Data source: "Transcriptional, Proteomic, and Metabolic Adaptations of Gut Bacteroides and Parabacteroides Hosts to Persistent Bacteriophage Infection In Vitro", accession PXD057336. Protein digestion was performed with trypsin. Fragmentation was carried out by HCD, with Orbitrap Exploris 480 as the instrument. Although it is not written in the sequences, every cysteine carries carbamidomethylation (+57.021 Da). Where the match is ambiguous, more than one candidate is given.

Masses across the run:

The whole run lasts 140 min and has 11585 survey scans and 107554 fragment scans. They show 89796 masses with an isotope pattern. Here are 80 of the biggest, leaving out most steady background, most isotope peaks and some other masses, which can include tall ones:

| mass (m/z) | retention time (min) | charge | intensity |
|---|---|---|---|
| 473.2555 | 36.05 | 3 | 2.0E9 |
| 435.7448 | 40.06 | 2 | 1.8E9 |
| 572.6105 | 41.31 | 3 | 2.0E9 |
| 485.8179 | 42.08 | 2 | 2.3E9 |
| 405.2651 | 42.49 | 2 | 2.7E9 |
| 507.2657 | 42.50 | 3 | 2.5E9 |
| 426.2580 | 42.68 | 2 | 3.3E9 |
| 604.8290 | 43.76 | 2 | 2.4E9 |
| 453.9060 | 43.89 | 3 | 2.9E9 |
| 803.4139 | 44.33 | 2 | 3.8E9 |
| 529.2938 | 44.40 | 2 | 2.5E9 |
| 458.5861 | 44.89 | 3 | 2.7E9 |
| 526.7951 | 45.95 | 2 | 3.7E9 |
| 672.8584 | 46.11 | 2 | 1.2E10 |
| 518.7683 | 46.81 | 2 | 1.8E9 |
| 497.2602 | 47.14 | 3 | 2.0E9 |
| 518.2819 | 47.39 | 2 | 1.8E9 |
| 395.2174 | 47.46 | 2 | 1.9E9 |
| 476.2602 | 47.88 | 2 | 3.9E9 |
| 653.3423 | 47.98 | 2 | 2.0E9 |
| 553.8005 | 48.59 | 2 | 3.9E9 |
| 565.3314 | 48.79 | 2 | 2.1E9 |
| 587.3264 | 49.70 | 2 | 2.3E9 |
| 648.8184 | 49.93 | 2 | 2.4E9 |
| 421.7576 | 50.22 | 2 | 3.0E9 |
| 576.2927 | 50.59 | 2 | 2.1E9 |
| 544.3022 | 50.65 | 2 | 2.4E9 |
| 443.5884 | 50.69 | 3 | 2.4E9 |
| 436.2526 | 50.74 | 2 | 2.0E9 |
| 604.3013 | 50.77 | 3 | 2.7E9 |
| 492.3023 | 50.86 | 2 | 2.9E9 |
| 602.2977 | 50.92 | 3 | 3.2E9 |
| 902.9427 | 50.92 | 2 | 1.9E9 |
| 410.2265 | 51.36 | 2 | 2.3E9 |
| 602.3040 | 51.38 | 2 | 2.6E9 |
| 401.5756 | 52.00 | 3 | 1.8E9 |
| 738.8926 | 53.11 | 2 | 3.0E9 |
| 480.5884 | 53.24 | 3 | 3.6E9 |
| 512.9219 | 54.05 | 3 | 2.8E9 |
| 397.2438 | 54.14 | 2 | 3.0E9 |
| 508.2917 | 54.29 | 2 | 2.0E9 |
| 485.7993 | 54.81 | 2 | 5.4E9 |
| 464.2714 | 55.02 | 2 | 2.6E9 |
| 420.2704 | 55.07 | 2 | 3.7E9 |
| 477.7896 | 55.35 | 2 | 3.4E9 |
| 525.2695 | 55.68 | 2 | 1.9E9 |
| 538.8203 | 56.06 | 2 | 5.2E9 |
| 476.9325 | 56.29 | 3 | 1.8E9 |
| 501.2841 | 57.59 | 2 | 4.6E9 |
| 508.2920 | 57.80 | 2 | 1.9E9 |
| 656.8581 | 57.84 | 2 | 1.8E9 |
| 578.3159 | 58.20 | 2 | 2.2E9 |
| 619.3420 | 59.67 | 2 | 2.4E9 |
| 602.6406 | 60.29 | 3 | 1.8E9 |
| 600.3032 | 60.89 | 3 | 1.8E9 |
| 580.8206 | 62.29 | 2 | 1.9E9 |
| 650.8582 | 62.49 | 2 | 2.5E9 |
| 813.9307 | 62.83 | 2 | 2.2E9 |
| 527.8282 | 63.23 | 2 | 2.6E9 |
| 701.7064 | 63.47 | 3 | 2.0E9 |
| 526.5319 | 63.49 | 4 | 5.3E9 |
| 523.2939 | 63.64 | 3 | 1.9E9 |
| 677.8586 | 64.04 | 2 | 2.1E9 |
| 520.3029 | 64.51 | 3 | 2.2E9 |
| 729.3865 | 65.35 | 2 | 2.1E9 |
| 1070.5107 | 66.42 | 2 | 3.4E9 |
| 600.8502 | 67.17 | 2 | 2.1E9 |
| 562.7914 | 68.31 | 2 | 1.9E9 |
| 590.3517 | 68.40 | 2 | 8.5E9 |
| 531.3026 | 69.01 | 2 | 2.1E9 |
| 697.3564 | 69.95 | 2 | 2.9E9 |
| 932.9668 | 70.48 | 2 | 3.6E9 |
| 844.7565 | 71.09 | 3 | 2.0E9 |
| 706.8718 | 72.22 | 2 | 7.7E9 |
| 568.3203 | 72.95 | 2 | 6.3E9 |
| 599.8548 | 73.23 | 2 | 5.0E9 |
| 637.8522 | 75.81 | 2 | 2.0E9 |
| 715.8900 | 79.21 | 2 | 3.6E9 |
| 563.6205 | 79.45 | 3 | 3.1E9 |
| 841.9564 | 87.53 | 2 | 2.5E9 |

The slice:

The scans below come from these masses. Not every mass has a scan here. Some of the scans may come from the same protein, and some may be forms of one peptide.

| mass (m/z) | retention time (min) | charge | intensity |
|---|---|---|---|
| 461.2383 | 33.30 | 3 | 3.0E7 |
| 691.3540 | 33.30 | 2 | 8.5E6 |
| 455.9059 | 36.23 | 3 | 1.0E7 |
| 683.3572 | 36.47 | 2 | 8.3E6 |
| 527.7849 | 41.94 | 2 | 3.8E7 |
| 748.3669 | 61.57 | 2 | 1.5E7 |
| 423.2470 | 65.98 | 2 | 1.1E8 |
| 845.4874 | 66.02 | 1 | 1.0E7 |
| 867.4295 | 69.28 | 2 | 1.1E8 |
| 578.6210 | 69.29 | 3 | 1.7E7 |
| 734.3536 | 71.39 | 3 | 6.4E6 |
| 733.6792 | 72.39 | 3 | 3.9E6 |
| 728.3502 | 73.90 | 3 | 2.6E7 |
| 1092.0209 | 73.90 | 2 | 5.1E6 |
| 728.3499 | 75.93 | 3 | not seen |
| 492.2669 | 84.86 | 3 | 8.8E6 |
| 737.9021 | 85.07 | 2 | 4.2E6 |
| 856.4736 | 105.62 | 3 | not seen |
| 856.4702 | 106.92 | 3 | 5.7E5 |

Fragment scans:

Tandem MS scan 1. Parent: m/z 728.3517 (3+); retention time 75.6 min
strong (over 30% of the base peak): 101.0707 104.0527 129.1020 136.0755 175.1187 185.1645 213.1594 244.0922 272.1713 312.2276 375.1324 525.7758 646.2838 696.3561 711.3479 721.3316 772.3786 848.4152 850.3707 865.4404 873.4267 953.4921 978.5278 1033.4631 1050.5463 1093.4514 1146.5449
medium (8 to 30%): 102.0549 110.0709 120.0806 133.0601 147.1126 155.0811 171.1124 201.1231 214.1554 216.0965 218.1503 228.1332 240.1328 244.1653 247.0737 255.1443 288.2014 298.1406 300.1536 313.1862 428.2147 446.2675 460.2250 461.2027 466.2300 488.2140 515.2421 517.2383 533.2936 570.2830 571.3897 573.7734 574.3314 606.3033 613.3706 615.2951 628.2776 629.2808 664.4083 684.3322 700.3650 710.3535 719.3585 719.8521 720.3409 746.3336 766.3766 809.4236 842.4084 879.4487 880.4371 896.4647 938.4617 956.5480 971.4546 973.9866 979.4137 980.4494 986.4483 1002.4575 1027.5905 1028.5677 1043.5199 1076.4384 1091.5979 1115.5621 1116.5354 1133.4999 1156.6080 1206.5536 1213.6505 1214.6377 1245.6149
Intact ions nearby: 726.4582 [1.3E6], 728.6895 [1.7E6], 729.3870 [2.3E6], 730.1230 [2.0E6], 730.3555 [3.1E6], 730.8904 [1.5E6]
Ion assignments:
1050.55	y10
525.78	y10 2+
375.13	b3
848.42	y16 2+
129.10	y1-H2O
104.05	immonium M
696.36	y6
646.28	internal PSKDSM
101.07	immonium Q
136.08	immonium Y
953.49	y9
147.11	y1
1002.46	b9
1133.50	b10
218.15	y2
533.29	y5
879.45	y8-NH3
201.12	y2-NH3
488.21	b4
300.15	internal DLA
460.23	a4
446.27	y4
313.19	internal PSK
896.46	y8
428.21	internal PSKD
247.07	b2
515.24	internal PSKDS
Best candidate: MDQIPSKDSMPGSLYSDLAK
Confidence: confident, 99%
Next best: -
Source protein: V-type sodium ATPase subunit B (ntpB, A0A6N2UQY2, Bacteroides intestinalis)

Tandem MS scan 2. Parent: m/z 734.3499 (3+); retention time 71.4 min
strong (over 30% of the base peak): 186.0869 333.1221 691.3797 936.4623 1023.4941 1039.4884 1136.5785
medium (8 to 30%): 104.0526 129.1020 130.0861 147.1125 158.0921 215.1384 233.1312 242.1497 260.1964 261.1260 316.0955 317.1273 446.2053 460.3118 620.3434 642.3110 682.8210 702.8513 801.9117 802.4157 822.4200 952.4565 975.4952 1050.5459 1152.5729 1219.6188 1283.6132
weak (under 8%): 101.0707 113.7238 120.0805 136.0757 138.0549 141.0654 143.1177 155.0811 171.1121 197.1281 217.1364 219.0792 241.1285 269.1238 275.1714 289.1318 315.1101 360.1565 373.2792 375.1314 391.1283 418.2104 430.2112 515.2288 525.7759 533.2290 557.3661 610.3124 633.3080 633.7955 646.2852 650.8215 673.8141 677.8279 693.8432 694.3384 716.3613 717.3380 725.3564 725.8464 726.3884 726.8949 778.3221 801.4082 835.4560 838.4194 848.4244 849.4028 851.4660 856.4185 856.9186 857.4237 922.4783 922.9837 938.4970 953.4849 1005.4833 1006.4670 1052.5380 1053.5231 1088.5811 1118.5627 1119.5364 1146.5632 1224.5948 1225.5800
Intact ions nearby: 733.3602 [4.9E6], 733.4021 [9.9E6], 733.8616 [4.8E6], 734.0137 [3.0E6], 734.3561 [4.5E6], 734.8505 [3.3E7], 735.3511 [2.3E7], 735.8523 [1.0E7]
Ion assignments:
936.46	y9-NH3
147.11	y1
104.05	immonium M
129.10	y1-H2O
1050.55	y10
130.09	y1-NH3
525.78	y10 2+
857.42	y16 2+ 13C2
856.92	y16 2+ 13C
101.07	immonium Q
219.08	a2
633.80	y12-H2O 2+
856.42	y16 2+
136.08	immonium Y
953.48	y9
375.13	b3
Best candidate: MDQIPSKDSM[Oxidation]PGSLYSDLAK as its M+2 isotope
Confidence: doubtful, 35%
Next best: -
Source protein: V-type sodium ATPase subunit B (ntpB, A0A6N2UQY2, Bacteroides intestinalis), if the peptide is right

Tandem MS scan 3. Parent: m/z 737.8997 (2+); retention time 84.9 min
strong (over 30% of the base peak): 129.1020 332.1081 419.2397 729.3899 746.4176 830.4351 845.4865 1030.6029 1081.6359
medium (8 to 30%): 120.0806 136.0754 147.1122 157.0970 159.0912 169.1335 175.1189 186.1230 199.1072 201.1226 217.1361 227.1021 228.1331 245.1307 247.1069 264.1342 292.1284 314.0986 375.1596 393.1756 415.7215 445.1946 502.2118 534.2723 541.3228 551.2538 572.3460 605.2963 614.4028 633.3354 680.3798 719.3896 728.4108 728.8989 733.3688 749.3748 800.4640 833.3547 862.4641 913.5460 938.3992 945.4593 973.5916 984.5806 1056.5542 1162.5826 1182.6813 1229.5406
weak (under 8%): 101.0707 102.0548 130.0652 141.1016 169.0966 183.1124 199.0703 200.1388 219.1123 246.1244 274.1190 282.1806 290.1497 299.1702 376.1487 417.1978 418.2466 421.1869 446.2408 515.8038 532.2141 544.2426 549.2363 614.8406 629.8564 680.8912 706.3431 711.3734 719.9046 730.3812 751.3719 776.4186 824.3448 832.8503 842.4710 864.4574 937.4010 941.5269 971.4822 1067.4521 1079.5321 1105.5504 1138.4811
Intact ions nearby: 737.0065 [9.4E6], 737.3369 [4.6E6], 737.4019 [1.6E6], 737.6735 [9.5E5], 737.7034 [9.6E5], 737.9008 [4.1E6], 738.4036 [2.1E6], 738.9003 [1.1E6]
Ion assignments:
419.24	y3
1030.60	y9
332.11	b3
845.49	y7
746.42	y6
1056.55	b10
728.90	precursor-H2O 2+
175.12	y1
728.41	y6-H2O
120.08	immonium F
633.34	y5
314.10	b3-H2O
572.35	y10 2+
445.19	b4
502.21	b5
680.38	y12 2+
973.59	y8
534.27	y4
417.20	a4
515.80	y9 2+
629.86	y11 2+
711.37	b7-H2O
941.53	b9
199.07	b2-H2O
Best candidate: DTDIGKVIVDPFR
Confidence: confident, 99%
Next best: -
Source protein: V-type sodium ATPase subunit B (ntpB, A0A6N2UQY2, Bacteroides intestinalis)
Likely interfering peptide: QYTPALADLNIVR, 2+, precursor 737.41. Ions: b2 292.13, b3 393.18, y7 800.46, y8 913.55, y9 984.58, y10 1081.64, y11 1182.68

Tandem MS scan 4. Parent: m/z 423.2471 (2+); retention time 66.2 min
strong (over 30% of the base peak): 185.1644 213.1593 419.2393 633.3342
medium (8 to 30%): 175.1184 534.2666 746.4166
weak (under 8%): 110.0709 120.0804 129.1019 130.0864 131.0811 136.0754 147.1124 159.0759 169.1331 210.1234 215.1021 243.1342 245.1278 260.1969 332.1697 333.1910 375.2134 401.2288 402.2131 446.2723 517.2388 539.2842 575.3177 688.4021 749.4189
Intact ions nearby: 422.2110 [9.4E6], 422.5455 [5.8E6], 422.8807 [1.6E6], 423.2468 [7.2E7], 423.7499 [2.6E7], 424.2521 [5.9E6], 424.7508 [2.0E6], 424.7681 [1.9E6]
Against scan 3, the neutral mass is about 629.31 Da lighter. The peaks in common include that scan's y1, y3, y4, y5 and y6.
Ion assignments:
419.24	y3
185.16	a2
633.33	y5
213.16	b2
534.27	y4
746.42	y6
175.12	y1
402.21	y3-NH3
120.08	immonium F
401.23	y3-H2O
517.24	y4-NH3
215.10	internal VD
245.13	internal PF
Best candidate: VIVDPFR
Confidence: confident, 99%
Next best: -
Source protein: V-type sodium ATPase subunit B (ntpB, A0A6N2UQY2, Bacteroides intestinalis)

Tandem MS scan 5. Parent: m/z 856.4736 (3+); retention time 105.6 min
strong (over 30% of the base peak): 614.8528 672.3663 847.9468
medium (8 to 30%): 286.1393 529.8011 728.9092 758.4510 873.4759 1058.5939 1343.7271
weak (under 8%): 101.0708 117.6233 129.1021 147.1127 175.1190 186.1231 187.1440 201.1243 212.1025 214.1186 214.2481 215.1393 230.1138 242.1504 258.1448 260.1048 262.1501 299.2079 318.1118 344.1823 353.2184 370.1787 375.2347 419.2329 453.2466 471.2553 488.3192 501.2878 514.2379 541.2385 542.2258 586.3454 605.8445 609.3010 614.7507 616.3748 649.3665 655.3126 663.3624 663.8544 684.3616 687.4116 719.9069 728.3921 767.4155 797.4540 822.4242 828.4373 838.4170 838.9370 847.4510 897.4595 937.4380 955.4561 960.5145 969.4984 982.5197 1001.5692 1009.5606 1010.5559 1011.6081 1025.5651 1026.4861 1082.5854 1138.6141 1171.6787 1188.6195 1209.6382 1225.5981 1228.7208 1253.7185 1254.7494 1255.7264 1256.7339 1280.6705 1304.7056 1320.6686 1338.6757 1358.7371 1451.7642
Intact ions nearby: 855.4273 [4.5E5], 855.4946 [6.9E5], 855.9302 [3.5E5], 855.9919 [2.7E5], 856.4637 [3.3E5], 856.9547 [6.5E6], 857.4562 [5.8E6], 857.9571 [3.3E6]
Ion assignments:
129.10	y1-H2O
1138.61	b23-NH3 2+
1025.57	b10
258.14	y2-NH3
1188.62	y11
101.07	immonium Q
1358.74	y13
147.11	y1
960.51	y9
419.23	y4
Best candidate: KQPSELIATGIAGIDLNNTLVSGQK
Confidence: fairly confident, 90%
Next best: -
Source protein: V-type sodium ATPase subunit B (ntpB, A0A6N2UQY2, Bacteroides intestinalis)

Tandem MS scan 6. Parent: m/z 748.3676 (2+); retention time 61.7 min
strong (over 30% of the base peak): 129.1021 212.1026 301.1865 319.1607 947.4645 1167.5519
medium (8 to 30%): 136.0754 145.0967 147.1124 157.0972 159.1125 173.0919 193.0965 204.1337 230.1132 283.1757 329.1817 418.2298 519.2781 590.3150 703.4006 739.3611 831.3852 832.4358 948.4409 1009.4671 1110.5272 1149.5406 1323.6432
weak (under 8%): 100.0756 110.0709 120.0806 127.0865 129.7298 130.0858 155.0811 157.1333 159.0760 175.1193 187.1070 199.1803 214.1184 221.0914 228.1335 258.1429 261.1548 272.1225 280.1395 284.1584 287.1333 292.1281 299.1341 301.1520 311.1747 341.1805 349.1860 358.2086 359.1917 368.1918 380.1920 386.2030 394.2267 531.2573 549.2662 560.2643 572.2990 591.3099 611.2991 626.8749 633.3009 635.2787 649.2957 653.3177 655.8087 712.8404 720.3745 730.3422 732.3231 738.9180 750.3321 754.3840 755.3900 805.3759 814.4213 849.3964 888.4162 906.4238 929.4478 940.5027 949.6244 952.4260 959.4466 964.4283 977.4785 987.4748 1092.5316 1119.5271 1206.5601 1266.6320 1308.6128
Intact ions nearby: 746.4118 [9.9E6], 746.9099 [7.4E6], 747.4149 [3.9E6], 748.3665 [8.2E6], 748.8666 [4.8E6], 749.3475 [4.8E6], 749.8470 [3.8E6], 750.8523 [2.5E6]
Ion assignments:
1167.55	y11
212.10	b3-H2O
319.16	y3
129.10	y1-H2O
301.19	a4
947.46	y9
1110.53	y10
204.13	y2
173.09	b2
590.32	y6
519.28	y5
230.11	b3
418.23	y4
739.36	precursor-H2O 2+
1323.64	y13
832.44	y8
145.10	a2
703.40	y7
136.08	immonium Y
329.18	b4
147.11	y1
157.10	internal GV
193.10	internal GY-CO
1149.54	y11-H2O
888.42	b9-H2O
155.08	b2-H2O
221.09	internal GY
187.11	y2-NH3
258.14	internal TGV
1266.63	y12
531.26	b6-H2O
1092.53	y10-H2O
653.32	y13-H2O 2+
159.08	internal TG
386.20	b5
272.12	internal VDG
358.21	a5
130.09	y1-NH3
214.12	internal GVG
959.45	b10-H2O
368.19	b5-H2O
549.27	b6
929.45	y9-H2O
906.42	b9
301.15	y3-H2O
712.84	y14 2+
814.42	y8-H2O
572.30	y6-H2O
311.17	b4-H2O
Best candidate: ATGVGYDELATVDGK
Confidence: confident, 99%
Next best: -
Source protein: V-type sodium ATPase subunit B (ntpB, A0A6N2UQY2, Bacteroides intestinalis) (or a close relative)

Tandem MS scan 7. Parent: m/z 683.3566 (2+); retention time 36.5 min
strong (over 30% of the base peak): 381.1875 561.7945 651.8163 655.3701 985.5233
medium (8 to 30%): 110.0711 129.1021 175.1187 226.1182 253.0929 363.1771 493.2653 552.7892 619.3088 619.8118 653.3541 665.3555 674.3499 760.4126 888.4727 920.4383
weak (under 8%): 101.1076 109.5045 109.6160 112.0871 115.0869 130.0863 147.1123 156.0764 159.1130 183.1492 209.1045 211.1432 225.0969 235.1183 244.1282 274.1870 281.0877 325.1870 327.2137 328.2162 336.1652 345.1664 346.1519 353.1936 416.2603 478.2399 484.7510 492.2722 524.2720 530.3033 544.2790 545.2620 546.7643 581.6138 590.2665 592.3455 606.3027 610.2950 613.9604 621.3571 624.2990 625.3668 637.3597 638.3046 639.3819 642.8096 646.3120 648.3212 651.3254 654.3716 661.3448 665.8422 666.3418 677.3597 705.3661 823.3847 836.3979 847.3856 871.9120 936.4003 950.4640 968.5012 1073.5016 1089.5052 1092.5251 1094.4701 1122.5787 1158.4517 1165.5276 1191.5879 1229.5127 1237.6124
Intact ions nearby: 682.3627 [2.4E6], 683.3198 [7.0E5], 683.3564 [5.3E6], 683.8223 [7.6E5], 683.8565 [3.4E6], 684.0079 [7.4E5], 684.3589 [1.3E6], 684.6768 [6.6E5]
Ion assignments:
985.52	y9
381.19	b3
561.79	y10 2+
674.35	precursor-H2O 2+
110.07	immonium H
493.27	y9 2+
363.18	b3-H2O
619.81	y11 2+ 13C
619.31	y11 2+
175.12	y1
253.09	internal DH
226.12	b2-H2O
888.47	y8
760.41	y7
661.34	y6
244.13	b2
1122.58	y10
235.12	internal HP
1191.59	b11
705.37	b6
530.30	y5
606.30	b5
327.21	y3-H2O
1092.53	b10
1237.61	y11
968.50	y9-NH3
225.10	internal DH-CO
478.24	b4
484.75	y9-NH3 2+
274.19	y2
325.19	internal PQV
416.26	y4
112.09	immonium R-NH3
546.76	b10 2+
101.11	a1
Best candidate: KDHPQVMNAAVR
Confidence: confident, 99%
Next best: -
Source protein: V-type sodium ATPase subunit B (ntpB, A0A6N2UQY2, Bacteroides intestinalis)

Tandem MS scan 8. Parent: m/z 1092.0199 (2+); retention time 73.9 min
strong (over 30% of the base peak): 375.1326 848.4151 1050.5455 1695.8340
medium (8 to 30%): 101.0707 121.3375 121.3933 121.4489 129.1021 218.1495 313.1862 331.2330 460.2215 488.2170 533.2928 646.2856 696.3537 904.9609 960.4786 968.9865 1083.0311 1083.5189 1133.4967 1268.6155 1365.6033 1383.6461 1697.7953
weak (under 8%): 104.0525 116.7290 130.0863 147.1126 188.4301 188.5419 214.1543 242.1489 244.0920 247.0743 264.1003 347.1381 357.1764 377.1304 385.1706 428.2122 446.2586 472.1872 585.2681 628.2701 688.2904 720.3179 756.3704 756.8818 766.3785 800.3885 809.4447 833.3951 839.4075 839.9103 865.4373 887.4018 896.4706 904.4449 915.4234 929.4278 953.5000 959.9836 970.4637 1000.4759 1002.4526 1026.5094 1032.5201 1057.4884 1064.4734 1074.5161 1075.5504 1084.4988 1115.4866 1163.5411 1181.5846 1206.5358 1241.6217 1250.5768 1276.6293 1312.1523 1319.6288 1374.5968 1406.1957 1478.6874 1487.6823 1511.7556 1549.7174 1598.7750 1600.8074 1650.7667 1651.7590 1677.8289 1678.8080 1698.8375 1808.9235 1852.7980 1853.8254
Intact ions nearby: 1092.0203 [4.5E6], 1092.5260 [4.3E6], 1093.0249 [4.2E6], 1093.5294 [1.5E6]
The same neutral mass as scan 1, in a different charge state, but 2 min earlier. The peaks in common include that scan's y2, y4, y5, y6, y8, y9, y10 and y16 2+.
Ion assignments:
375.13	b3
1695.83	y16
848.42	y16 2+
1050.55	y10
101.07	immonium Q
488.22	b4
1133.50	b10
646.29	internal PSKDSM
313.19	internal PSK
460.22	a4
1383.65	y13
1083.52	precursor-NH3 2+
1268.62	y12
218.15	y2
331.23	y3
968.99	y18 2+
960.48	y18-NH3 2+
904.96	y17 2+
533.29	y5
129.10	y1-H2O
696.35	y6
147.11	y1
915.42	b8
1181.58	y11
1598.78	y15
1677.83	y16-H2O
446.26	y4
247.07	b2
244.09	internal DQ
1002.45	b9
800.39	b7
1115.49	b10-H2O
347.14	a3
839.91	y16-NH3 2+
1511.76	y14
1678.81	y16-NH3
214.15	internal QI-CO
428.21	internal PSKD
1026.51	y19 2+
839.41	y16-H2O 2+
809.44	y7
357.18	internal DQI
953.50	y9
1852.80	b17
756.37	y14 2+
1487.68	b14
959.98	y18-H2O 2+
104.05	immonium M
585.27	b5
1374.60	b13
896.47	y8
130.09	y1-NH3
1651.76	b15 13C
242.15	internal QI
1808.92	y17
1650.77	b15
Best candidate: MDQIPSKDSMPGSLYSDLAK
Confidence: confident, 99%
Next best: -
Source protein: V-type sodium ATPase subunit B (ntpB, A0A6N2UQY2, Bacteroides intestinalis)

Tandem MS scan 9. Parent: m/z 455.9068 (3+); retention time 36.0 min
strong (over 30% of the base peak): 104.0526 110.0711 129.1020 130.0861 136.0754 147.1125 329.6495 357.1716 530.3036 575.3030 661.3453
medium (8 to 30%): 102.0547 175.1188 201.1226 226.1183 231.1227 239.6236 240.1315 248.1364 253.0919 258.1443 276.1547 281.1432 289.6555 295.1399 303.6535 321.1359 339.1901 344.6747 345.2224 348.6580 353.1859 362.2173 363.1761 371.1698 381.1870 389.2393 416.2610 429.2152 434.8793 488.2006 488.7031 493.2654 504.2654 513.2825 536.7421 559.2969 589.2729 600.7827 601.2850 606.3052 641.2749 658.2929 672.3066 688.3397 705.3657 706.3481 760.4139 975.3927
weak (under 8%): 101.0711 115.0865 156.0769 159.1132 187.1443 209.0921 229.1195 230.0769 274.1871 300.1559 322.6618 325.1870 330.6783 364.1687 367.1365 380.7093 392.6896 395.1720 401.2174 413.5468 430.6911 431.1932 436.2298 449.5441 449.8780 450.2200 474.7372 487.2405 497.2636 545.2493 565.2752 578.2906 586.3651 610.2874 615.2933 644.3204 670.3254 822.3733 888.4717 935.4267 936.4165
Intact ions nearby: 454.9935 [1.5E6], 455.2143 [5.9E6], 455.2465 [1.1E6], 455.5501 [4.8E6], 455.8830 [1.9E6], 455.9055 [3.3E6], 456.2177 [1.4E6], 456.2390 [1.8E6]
The same neutral mass as scan 7, at another charge and at about the same time. Recurring here: scan 7's y1, y2, y4, y5, y6, y7, y8 and y9 2+.
Ion assignments:
530.30	y5
104.05	immonium M
110.07	immonium H
661.35	y6
416.26	y4
226.12	b2-H2O
295.14	b5-NH3 2+
381.19	b3
760.41	y7
345.22	y3
175.12	y1
303.65	b5 2+
353.19	b6 2+
705.37	b6
493.27	y9 2+
688.34	b6-NH3
589.27	b5-NH3
363.18	b3-H2O
239.62	b4 2+
513.28	y5-NH3
344.67	b6-NH3 2+
325.19	internal PQV
380.71	y7 2+
101.07	immonium Q
888.47	y8
274.19	y2
644.32	y6-NH3
436.23	y8-NH3 2+
322.66	y6-NH3 2+
Best candidate: KDHPQVMNAAVR
Confidence: confident, 99%
Next best: -
Source protein: V-type sodium ATPase subunit B (ntpB, A0A6N2UQY2, Bacteroides intestinalis)
Likely interfering peptide: YKHNDMADLEK, 3+, precursor 455.21. Ions: y1 147.11, y2 276.15, y3 389.24, y4 504.27, y5 575.30, b5 658.29, y6 706.35, b8 975.39

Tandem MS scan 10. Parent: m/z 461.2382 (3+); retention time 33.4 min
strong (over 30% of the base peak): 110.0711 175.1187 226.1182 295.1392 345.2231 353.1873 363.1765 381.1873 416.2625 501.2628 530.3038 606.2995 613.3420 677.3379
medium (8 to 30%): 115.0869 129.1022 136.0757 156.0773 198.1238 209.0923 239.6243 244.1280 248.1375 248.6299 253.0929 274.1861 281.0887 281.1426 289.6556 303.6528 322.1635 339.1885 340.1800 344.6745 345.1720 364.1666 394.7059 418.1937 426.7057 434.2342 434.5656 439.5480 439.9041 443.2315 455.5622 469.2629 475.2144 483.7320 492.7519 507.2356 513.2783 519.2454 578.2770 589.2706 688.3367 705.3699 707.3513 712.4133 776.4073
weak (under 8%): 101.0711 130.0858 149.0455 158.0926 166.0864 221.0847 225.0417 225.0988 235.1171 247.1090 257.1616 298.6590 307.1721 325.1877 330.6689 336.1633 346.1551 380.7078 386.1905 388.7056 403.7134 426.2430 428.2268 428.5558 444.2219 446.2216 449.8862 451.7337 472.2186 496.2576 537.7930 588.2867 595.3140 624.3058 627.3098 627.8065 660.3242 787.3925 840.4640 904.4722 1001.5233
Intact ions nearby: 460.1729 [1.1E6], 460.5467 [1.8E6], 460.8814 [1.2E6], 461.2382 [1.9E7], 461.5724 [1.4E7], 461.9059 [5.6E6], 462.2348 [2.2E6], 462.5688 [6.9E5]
Relative to scan 7, the neutral mass is about 15.99 Da heavier. The peaks in common include scan 7's b2, b3, b5, b6, y1, y2, y4 and y5. Moved by the same mass, divided by the ion's charge: scan 7's y6 to 677.34, y7 to 776.41, y8 to 904.47, y9 to 1001.52, y9 2+ to 501.26.
Ion assignments:
530.30	y5
501.26	y9 2+
345.22	y3
381.19	b3
416.26	y4
226.12	b2-H2O
110.07	immonium H
677.34	y6
613.34	y6-CH4SO
295.14	b5-NH3 2+
353.19	b6 2+
606.30	b5
363.18	b3-H2O
175.12	y1
776.41	y7
439.90	precursor-CH4SO 3+
455.56	precursor-NH3 3+
253.09	internal DH
712.41	y7-CH4SO
303.65	b5 2+
469.26	y9-CH4SO 2+
239.62	b4 2+
483.73	b8 2+
492.75	y9-NH3 2+
589.27	b5-NH3
274.19	y2
244.13	b2
688.34	b6-NH3
364.17	b3-NH3
344.67	b6-NH3 2+
705.37	b6
426.71	b7 2+
513.28	y5-NH3
418.19	b7-NH3 2+
475.21	b8-NH3 2+
519.25	b9 2+
158.09	y1-NH3
257.16	y2-NH3
325.19	internal PQV
904.47	y8
101.07	immonium Q
840.46	y8-CH4SO
1001.52	y9
588.29	b5-H2O
472.22	internal PQVM[Oxidation]
627.81	y11 2+ 13C
444.22	y8-NH3 2+
247.11	internal VM[Oxidation]
388.71	y7 2+
225.10	internal DH-CO
235.12	internal HP
627.31	y11 2+
Best candidate: KDHPQVM[Oxidation]NAAVR
Confidence: confident, 99%
Next best: -
Source protein: V-type sodium ATPase subunit B (ntpB, A0A6N2UQY2, Bacteroides intestinalis)

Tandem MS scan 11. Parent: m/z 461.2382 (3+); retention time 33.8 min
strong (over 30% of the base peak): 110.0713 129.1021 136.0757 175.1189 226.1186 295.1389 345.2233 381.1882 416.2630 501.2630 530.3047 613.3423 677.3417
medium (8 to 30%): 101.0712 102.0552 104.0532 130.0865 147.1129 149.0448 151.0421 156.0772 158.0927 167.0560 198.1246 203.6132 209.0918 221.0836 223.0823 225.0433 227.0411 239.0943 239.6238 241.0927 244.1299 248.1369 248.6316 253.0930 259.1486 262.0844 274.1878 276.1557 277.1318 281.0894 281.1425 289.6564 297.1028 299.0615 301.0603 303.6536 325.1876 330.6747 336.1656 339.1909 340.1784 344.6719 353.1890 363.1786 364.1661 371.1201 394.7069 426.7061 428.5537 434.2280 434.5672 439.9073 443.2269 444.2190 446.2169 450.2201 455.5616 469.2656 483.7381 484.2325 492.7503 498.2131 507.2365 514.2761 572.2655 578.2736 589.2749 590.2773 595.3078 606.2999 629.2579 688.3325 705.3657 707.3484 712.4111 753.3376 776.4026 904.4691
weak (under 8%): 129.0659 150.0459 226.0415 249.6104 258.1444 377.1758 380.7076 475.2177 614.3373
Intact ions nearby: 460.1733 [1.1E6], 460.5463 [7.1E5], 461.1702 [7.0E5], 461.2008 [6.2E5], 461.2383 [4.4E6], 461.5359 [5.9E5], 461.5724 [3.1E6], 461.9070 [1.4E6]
Same precursor as scan 10 and at about the same time. Shared peaks include that scan's y2, y3, y4, y5, y6, y7, y8 and y9 2+.
Ion assignments:
530.30	y5
345.22	y3
501.26	y9 2+
381.19	b3
226.12	b2-H2O
110.07	immonium H
416.26	y4
613.34	y6-CH4SO
677.34	y6
175.12	y1
295.14	b5-NH3 2+
469.27	y9-CH4SO 2+
303.65	b5 2+
606.30	b5
363.18	b3-H2O
776.40	y7
253.09	internal DH
712.41	y7-CH4SO
353.19	b6 2+
589.27	b5-NH3
455.56	precursor-NH3 3+
344.67	b6-NH3 2+
439.91	precursor-CH4SO 3+
705.37	b6
274.19	y2
239.62	b4 2+
244.13	b2
492.75	y9-NH3 2+
104.05	immonium M
364.17	b3-NH3
325.19	internal PQV
426.71	b7 2+
444.22	y8-NH3 2+
904.47	y8
158.09	y1-NH3
262.08	internal M[Oxidation]N
101.07	immonium Q
475.22	b8-NH3 2+
Best candidate: KDHPQVM[Oxidation]NAAVR
Confidence: confident, 99%
Next best: -
Source protein: V-type sodium ATPase subunit B (ntpB, A0A6N2UQY2, Bacteroides intestinalis)
Likely interfering peptide: VHNM[Oxidation]MYENAEK, 3+, precursor 461.20. Ions: y1 147.11, y2 276.16, b4 498.21, y5 590.28, b5 629.26, y6 753.34

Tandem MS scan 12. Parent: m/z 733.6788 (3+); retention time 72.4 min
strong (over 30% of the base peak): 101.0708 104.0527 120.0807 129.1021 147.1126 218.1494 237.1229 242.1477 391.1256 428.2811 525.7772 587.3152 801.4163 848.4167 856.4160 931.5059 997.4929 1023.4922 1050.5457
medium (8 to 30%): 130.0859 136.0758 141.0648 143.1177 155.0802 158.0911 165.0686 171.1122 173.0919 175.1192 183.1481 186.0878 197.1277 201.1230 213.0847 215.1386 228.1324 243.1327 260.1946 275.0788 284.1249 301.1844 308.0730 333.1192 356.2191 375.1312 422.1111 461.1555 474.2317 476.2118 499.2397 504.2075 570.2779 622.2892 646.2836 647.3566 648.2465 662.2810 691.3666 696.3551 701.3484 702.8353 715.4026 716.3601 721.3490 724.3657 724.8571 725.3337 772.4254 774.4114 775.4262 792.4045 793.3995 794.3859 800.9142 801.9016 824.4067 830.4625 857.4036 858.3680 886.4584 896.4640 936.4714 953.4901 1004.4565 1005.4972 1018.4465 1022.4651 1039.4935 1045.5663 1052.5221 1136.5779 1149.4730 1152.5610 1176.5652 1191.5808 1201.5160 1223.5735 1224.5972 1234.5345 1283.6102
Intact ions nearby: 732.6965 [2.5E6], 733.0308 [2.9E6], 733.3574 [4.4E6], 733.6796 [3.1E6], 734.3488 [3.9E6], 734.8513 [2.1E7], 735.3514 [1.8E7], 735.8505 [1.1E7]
Relative to scan 1, the neutral mass is about 15.98 Da heavier. The peaks in common include that scan's y1, y2, y6, y8, y9, y10, y10 2+ and y16 2+. Moved by the same mass: scan 1's b4 to 504.21, b9 to 1018.45, b10 to 1149.47.
Ion assignments:
1050.55	y10
129.10	y1-H2O
525.78	y10 2+
147.11	y1
101.07	immonium Q
848.42	y16 2+
104.05	immonium M
391.13	b3
218.15	y2
136.08	immonium Y
953.49	y9
646.28	internal PSKDSM
696.36	y6
792.40	y7-NH3
504.21	b4
936.47	y9-NH3
130.09	y1-NH3
1018.45	b9
201.12	y2-NH3
1149.47	b10
896.46	y8
Best candidate: M[Oxidation]DQIPSKDSMPGSLYSDLAK
Confidence: fairly confident, 90%
Next best: -
Source protein: V-type sodium ATPase subunit B (ntpB, A0A6N2UQY2, Bacteroides intestinalis)

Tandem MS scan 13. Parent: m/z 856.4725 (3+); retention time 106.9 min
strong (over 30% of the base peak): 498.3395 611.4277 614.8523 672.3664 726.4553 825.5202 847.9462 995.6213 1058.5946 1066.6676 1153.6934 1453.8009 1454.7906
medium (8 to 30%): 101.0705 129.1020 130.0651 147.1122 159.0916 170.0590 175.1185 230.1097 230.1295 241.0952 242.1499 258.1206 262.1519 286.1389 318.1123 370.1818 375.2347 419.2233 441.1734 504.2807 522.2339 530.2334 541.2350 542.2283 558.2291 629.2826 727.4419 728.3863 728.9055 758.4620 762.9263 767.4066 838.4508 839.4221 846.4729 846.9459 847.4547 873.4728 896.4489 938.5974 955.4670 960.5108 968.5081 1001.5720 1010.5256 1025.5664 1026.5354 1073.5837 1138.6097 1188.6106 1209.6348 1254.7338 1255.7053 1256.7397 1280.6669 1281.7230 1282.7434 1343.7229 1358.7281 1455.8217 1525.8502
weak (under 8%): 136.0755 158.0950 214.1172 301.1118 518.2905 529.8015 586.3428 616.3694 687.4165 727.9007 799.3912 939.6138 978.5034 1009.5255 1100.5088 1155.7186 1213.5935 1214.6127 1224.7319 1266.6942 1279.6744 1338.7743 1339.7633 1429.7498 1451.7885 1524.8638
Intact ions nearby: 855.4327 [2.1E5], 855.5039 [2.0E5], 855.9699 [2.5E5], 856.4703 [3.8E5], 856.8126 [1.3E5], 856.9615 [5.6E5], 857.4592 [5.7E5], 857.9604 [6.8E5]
The same precursor as scan 5. The peaks in common include scan 5's b10, y1, y4, y9, y11 and y13.
Ion assignments:
1188.61	y11
1138.61	b23-NH3 2+
504.28	b10-H2O 2+
129.10	y1-H2O
1025.57	b10
419.22	y4
960.51	y9
762.93	y15-H2O 2+
1358.73	y13
147.11	y1
101.07	immonium Q
846.47	y8
1073.58	y10
1525.85	y15-NH3
1266.69	b13
518.29	y5
1524.86	y15-H2O
1429.75	y14
Best candidate: KQPSELIATGIAGIDLNNTLVSGQK
Confidence: fairly confident, 90%
Next best: -
Source protein: V-type sodium ATPase subunit B (ntpB, A0A6N2UQY2, Bacteroides intestinalis)

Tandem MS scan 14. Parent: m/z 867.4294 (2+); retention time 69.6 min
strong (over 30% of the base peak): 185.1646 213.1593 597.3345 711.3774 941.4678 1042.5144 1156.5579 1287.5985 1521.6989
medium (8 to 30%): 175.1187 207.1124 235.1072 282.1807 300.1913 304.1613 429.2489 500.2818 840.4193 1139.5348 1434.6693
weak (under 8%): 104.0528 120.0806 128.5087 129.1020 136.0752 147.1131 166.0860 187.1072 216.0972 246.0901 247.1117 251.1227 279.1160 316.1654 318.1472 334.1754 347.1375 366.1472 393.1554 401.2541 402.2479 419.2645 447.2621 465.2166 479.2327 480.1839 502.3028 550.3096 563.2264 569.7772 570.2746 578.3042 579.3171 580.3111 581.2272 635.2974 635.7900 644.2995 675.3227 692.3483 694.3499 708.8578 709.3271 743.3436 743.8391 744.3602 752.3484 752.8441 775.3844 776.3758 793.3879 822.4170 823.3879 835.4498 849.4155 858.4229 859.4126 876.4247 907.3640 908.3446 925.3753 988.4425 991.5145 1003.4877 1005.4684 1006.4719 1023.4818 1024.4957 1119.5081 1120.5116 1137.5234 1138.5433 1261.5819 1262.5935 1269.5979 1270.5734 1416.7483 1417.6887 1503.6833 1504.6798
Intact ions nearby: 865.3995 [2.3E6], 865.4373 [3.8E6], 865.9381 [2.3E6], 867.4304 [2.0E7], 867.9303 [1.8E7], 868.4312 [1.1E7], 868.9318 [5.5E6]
Ion assignments:
597.33	y5
1156.56	y10
185.16	a2
1287.60	y11
941.47	y8
1521.70	y13
1042.51	y9
711.38	y6
213.16	b2
840.42	y7
300.19	b3
500.28	y4
282.18	b3-H2O
1139.53	y10-NH3
429.25	b4-H2O
235.11	internal SF
175.12	y1
1434.67	y12
304.16	y2
207.11	internal SF-CO
1270.57	y11-NH3
1138.54	y10-H2O
1504.68	y13-NH3
858.42	precursor-H2O 2+
120.08	immonium F
752.84	y13-NH3 2+
366.15	internal SFM
419.26	a4
447.26	b4
793.39	b7
1024.50	y9-H2O
316.17	internal VSF-H2O
216.10	internal NT
104.05	immonium M
580.31	y5-NH3
635.79	y11-NH3 2+
334.18	internal VSF
465.22	internal VSFM
578.30	b5
692.35	b6
1137.52	b10
246.09	internal MN
752.35	y13-H2O 2+
1269.60	y11-H2O
1503.68	y13-H2O
644.30	y11 2+
709.33	y12-NH3 2+
635.30	y11-H2O 2+
1005.47	b9-H2O
251.12	internal FM-CO
775.38	b7-H2O
570.27	y10-NH3 2+
187.11	internal VS
569.78	y10-H2O 2+
1119.51	b10-H2O
279.12	internal FM
876.42	b8-H2O
823.39	y7-NH3
694.35	y6-NH3
347.14	internal MNT
393.16	internal FMN
675.32	b6-NH3
1023.48	b9
822.42	y7-H2O
Best candidate: IVSFMNTTENPPVER
Confidence: confident, 99%
Next best: -
Source protein: V-type sodium ATPase subunit B (ntpB, A0A6N2UQY2, Bacteroides intestinalis)

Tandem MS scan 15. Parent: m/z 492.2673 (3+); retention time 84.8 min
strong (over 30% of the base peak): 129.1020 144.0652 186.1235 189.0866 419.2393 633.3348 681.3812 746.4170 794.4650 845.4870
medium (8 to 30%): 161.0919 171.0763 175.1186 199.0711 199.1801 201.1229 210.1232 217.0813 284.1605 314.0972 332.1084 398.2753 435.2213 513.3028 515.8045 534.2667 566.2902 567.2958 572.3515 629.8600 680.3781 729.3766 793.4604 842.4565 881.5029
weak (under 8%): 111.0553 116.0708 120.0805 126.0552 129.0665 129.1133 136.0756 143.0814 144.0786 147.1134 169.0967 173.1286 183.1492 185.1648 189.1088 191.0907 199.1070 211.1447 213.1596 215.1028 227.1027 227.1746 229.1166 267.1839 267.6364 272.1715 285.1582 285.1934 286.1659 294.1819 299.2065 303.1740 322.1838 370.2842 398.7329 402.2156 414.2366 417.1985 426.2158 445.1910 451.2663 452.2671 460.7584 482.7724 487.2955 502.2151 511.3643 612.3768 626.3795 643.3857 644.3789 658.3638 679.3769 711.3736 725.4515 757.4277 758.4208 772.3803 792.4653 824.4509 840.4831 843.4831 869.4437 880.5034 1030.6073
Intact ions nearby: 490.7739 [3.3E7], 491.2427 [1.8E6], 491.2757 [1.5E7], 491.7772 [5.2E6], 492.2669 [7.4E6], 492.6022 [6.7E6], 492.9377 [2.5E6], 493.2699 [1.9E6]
The same neutral mass as scan 3, in a different charge state and at about the same time. Shared peaks include scan 3's y5, y6, y7, y9, y9 2+, y10 2+, y11 2+ and y12 2+.
Ion assignments:
419.24	y3
189.09	a2
746.42	y6
633.33	y5
186.12	internal GK
845.49	y7
534.27	y4
729.38	b7
680.38	y12 2+
217.08	b2
629.86	y11 2+
199.07	b2-H2O
201.12	internal DI-CO
175.12	y1
515.80	y9 2+
332.11	b3
314.10	b3-H2O
842.46	b8
210.12	y3 2+
398.28	internal IGKV
572.35	y10 2+
185.16	internal VI-CO
1030.61	y9
445.19	b4
322.18	y2
299.21	internal IGK
229.12	internal DI
285.19	internal GKV
213.16	internal VI
120.08	immonium F
487.30	y8 2+
502.22	b5
215.10	internal VD
267.64	y4 2+
417.20	a4
402.22	y3-NH3
414.24	internal DIGK
824.45	b8-H2O
129.11	immonium R
Best candidate: DTDIGKVIVDPFR
Confidence: confident, 99%
Next best: -
Source protein: V-type sodium ATPase subunit B (ntpB, A0A6N2UQY2, Bacteroides intestinalis)

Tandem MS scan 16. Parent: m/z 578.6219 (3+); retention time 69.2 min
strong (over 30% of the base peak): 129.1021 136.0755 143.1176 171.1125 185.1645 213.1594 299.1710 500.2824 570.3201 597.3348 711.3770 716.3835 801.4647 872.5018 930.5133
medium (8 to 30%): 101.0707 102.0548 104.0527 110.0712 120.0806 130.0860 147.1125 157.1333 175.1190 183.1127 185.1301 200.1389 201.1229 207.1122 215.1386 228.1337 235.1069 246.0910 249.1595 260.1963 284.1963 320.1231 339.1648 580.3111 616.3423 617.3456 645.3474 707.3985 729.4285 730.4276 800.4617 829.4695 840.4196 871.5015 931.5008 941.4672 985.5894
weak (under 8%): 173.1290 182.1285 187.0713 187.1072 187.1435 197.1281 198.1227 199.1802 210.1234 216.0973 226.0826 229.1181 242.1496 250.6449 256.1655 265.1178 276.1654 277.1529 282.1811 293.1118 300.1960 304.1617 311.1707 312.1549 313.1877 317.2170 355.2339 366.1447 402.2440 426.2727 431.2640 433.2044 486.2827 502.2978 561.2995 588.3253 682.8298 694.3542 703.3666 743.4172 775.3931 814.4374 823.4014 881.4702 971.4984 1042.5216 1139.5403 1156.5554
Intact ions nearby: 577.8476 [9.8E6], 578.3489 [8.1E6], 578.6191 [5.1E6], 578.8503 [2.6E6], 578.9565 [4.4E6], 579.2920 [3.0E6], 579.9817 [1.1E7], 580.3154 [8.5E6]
The same neutral mass as scan 14, in a different charge state and at about the same time. Recurring here: scan 14's y2, y4, y5, y6, y7, y8, y9 and y10.
Ion assignments:
597.33	y5
185.16	a2
500.28	y4
711.38	y6
299.17	y5 2+
213.16	b2
840.42	y7
175.12	y1
120.08	immonium F
102.05	immonium E
941.47	y8
104.05	immonium M
580.31	y5-NH3
1042.52	y9
1156.56	y10
250.64	y4 2+
823.40	y7-NH3
282.18	b3-H2O
694.35	y6-NH3
1139.54	y10-NH3
304.16	y2
366.14	internal SFM
Best candidate: IVSFMNTTENPPVER
Confidence: confident, 99%
Next best: -
Source protein: V-type sodium ATPase subunit B (ntpB, A0A6N2UQY2, Bacteroides intestinalis)
Likely interfering peptide: GIIAALNANGIK, 2+, precursor 577.85. Ions: y1 147.11, b2 171.11, y2 260.20, b3 284.20, y3 317.22, b4 355.23, b5 426.27, y4 431.26, y5 502.30, y6 616.34, y7 729.43, y8 800.46, y9 871.50

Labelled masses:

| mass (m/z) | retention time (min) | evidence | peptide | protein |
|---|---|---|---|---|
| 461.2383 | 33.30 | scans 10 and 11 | KDHPQVM[Oxidation]NAAVR | ntpB |
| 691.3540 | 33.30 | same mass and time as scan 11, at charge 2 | KDHPQVM[Oxidation]NAAVR | ntpB |
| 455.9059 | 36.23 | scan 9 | KDHPQVMNAAVR | ntpB |
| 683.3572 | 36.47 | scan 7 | KDHPQVMNAAVR | ntpB |
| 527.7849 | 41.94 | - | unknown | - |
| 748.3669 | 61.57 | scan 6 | ATGVGYDELATVDGK | ntpB (or a close relative) |
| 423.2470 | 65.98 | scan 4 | VIVDPFR | ntpB |
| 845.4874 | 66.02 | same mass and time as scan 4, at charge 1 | VIVDPFR | ntpB |
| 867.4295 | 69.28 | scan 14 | IVSFMNTTENPPVER | ntpB |
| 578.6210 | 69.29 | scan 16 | IVSFMNTTENPPVER | ntpB |
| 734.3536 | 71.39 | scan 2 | MDQIPSKDSM[Oxidation]PGSLYSDLAK as its M+2 isotope (only a guess) | ntpB, if the peptide is right |
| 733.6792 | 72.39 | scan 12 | M[Oxidation]DQIPSKDSMPGSLYSDLAK | ntpB |
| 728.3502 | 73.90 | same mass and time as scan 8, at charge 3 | MDQIPSKDSMPGSLYSDLAK | ntpB |
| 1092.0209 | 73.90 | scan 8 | MDQIPSKDSMPGSLYSDLAK | ntpB |
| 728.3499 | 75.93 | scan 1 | MDQIPSKDSMPGSLYSDLAK | ntpB |
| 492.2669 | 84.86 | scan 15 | DTDIGKVIVDPFR | ntpB |
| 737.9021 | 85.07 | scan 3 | DTDIGKVIVDPFR | ntpB |
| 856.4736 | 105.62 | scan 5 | KQPSELIATGIAGIDLNNTLVSGQK | ntpB |
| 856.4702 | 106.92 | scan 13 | KQPSELIATGIAGIDLNNTLVSGQK | ntpB |

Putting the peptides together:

- Scans 1, 3, 4, 5, 6, 7, 8, 9, 10, 11, 12, 13, 14, 15 and 16: 7 peptides of V-type sodium ATPase subunit B (ntpB, A0A6N2UQY2, Bacteroides intestinalis). These scans cover residues 25-39, 119-143, 198-212, 255-274, 322-334 and 350-361 of its 442 residues. 1 of the peptides could also come from a close relative. Scan 2 may belong here too.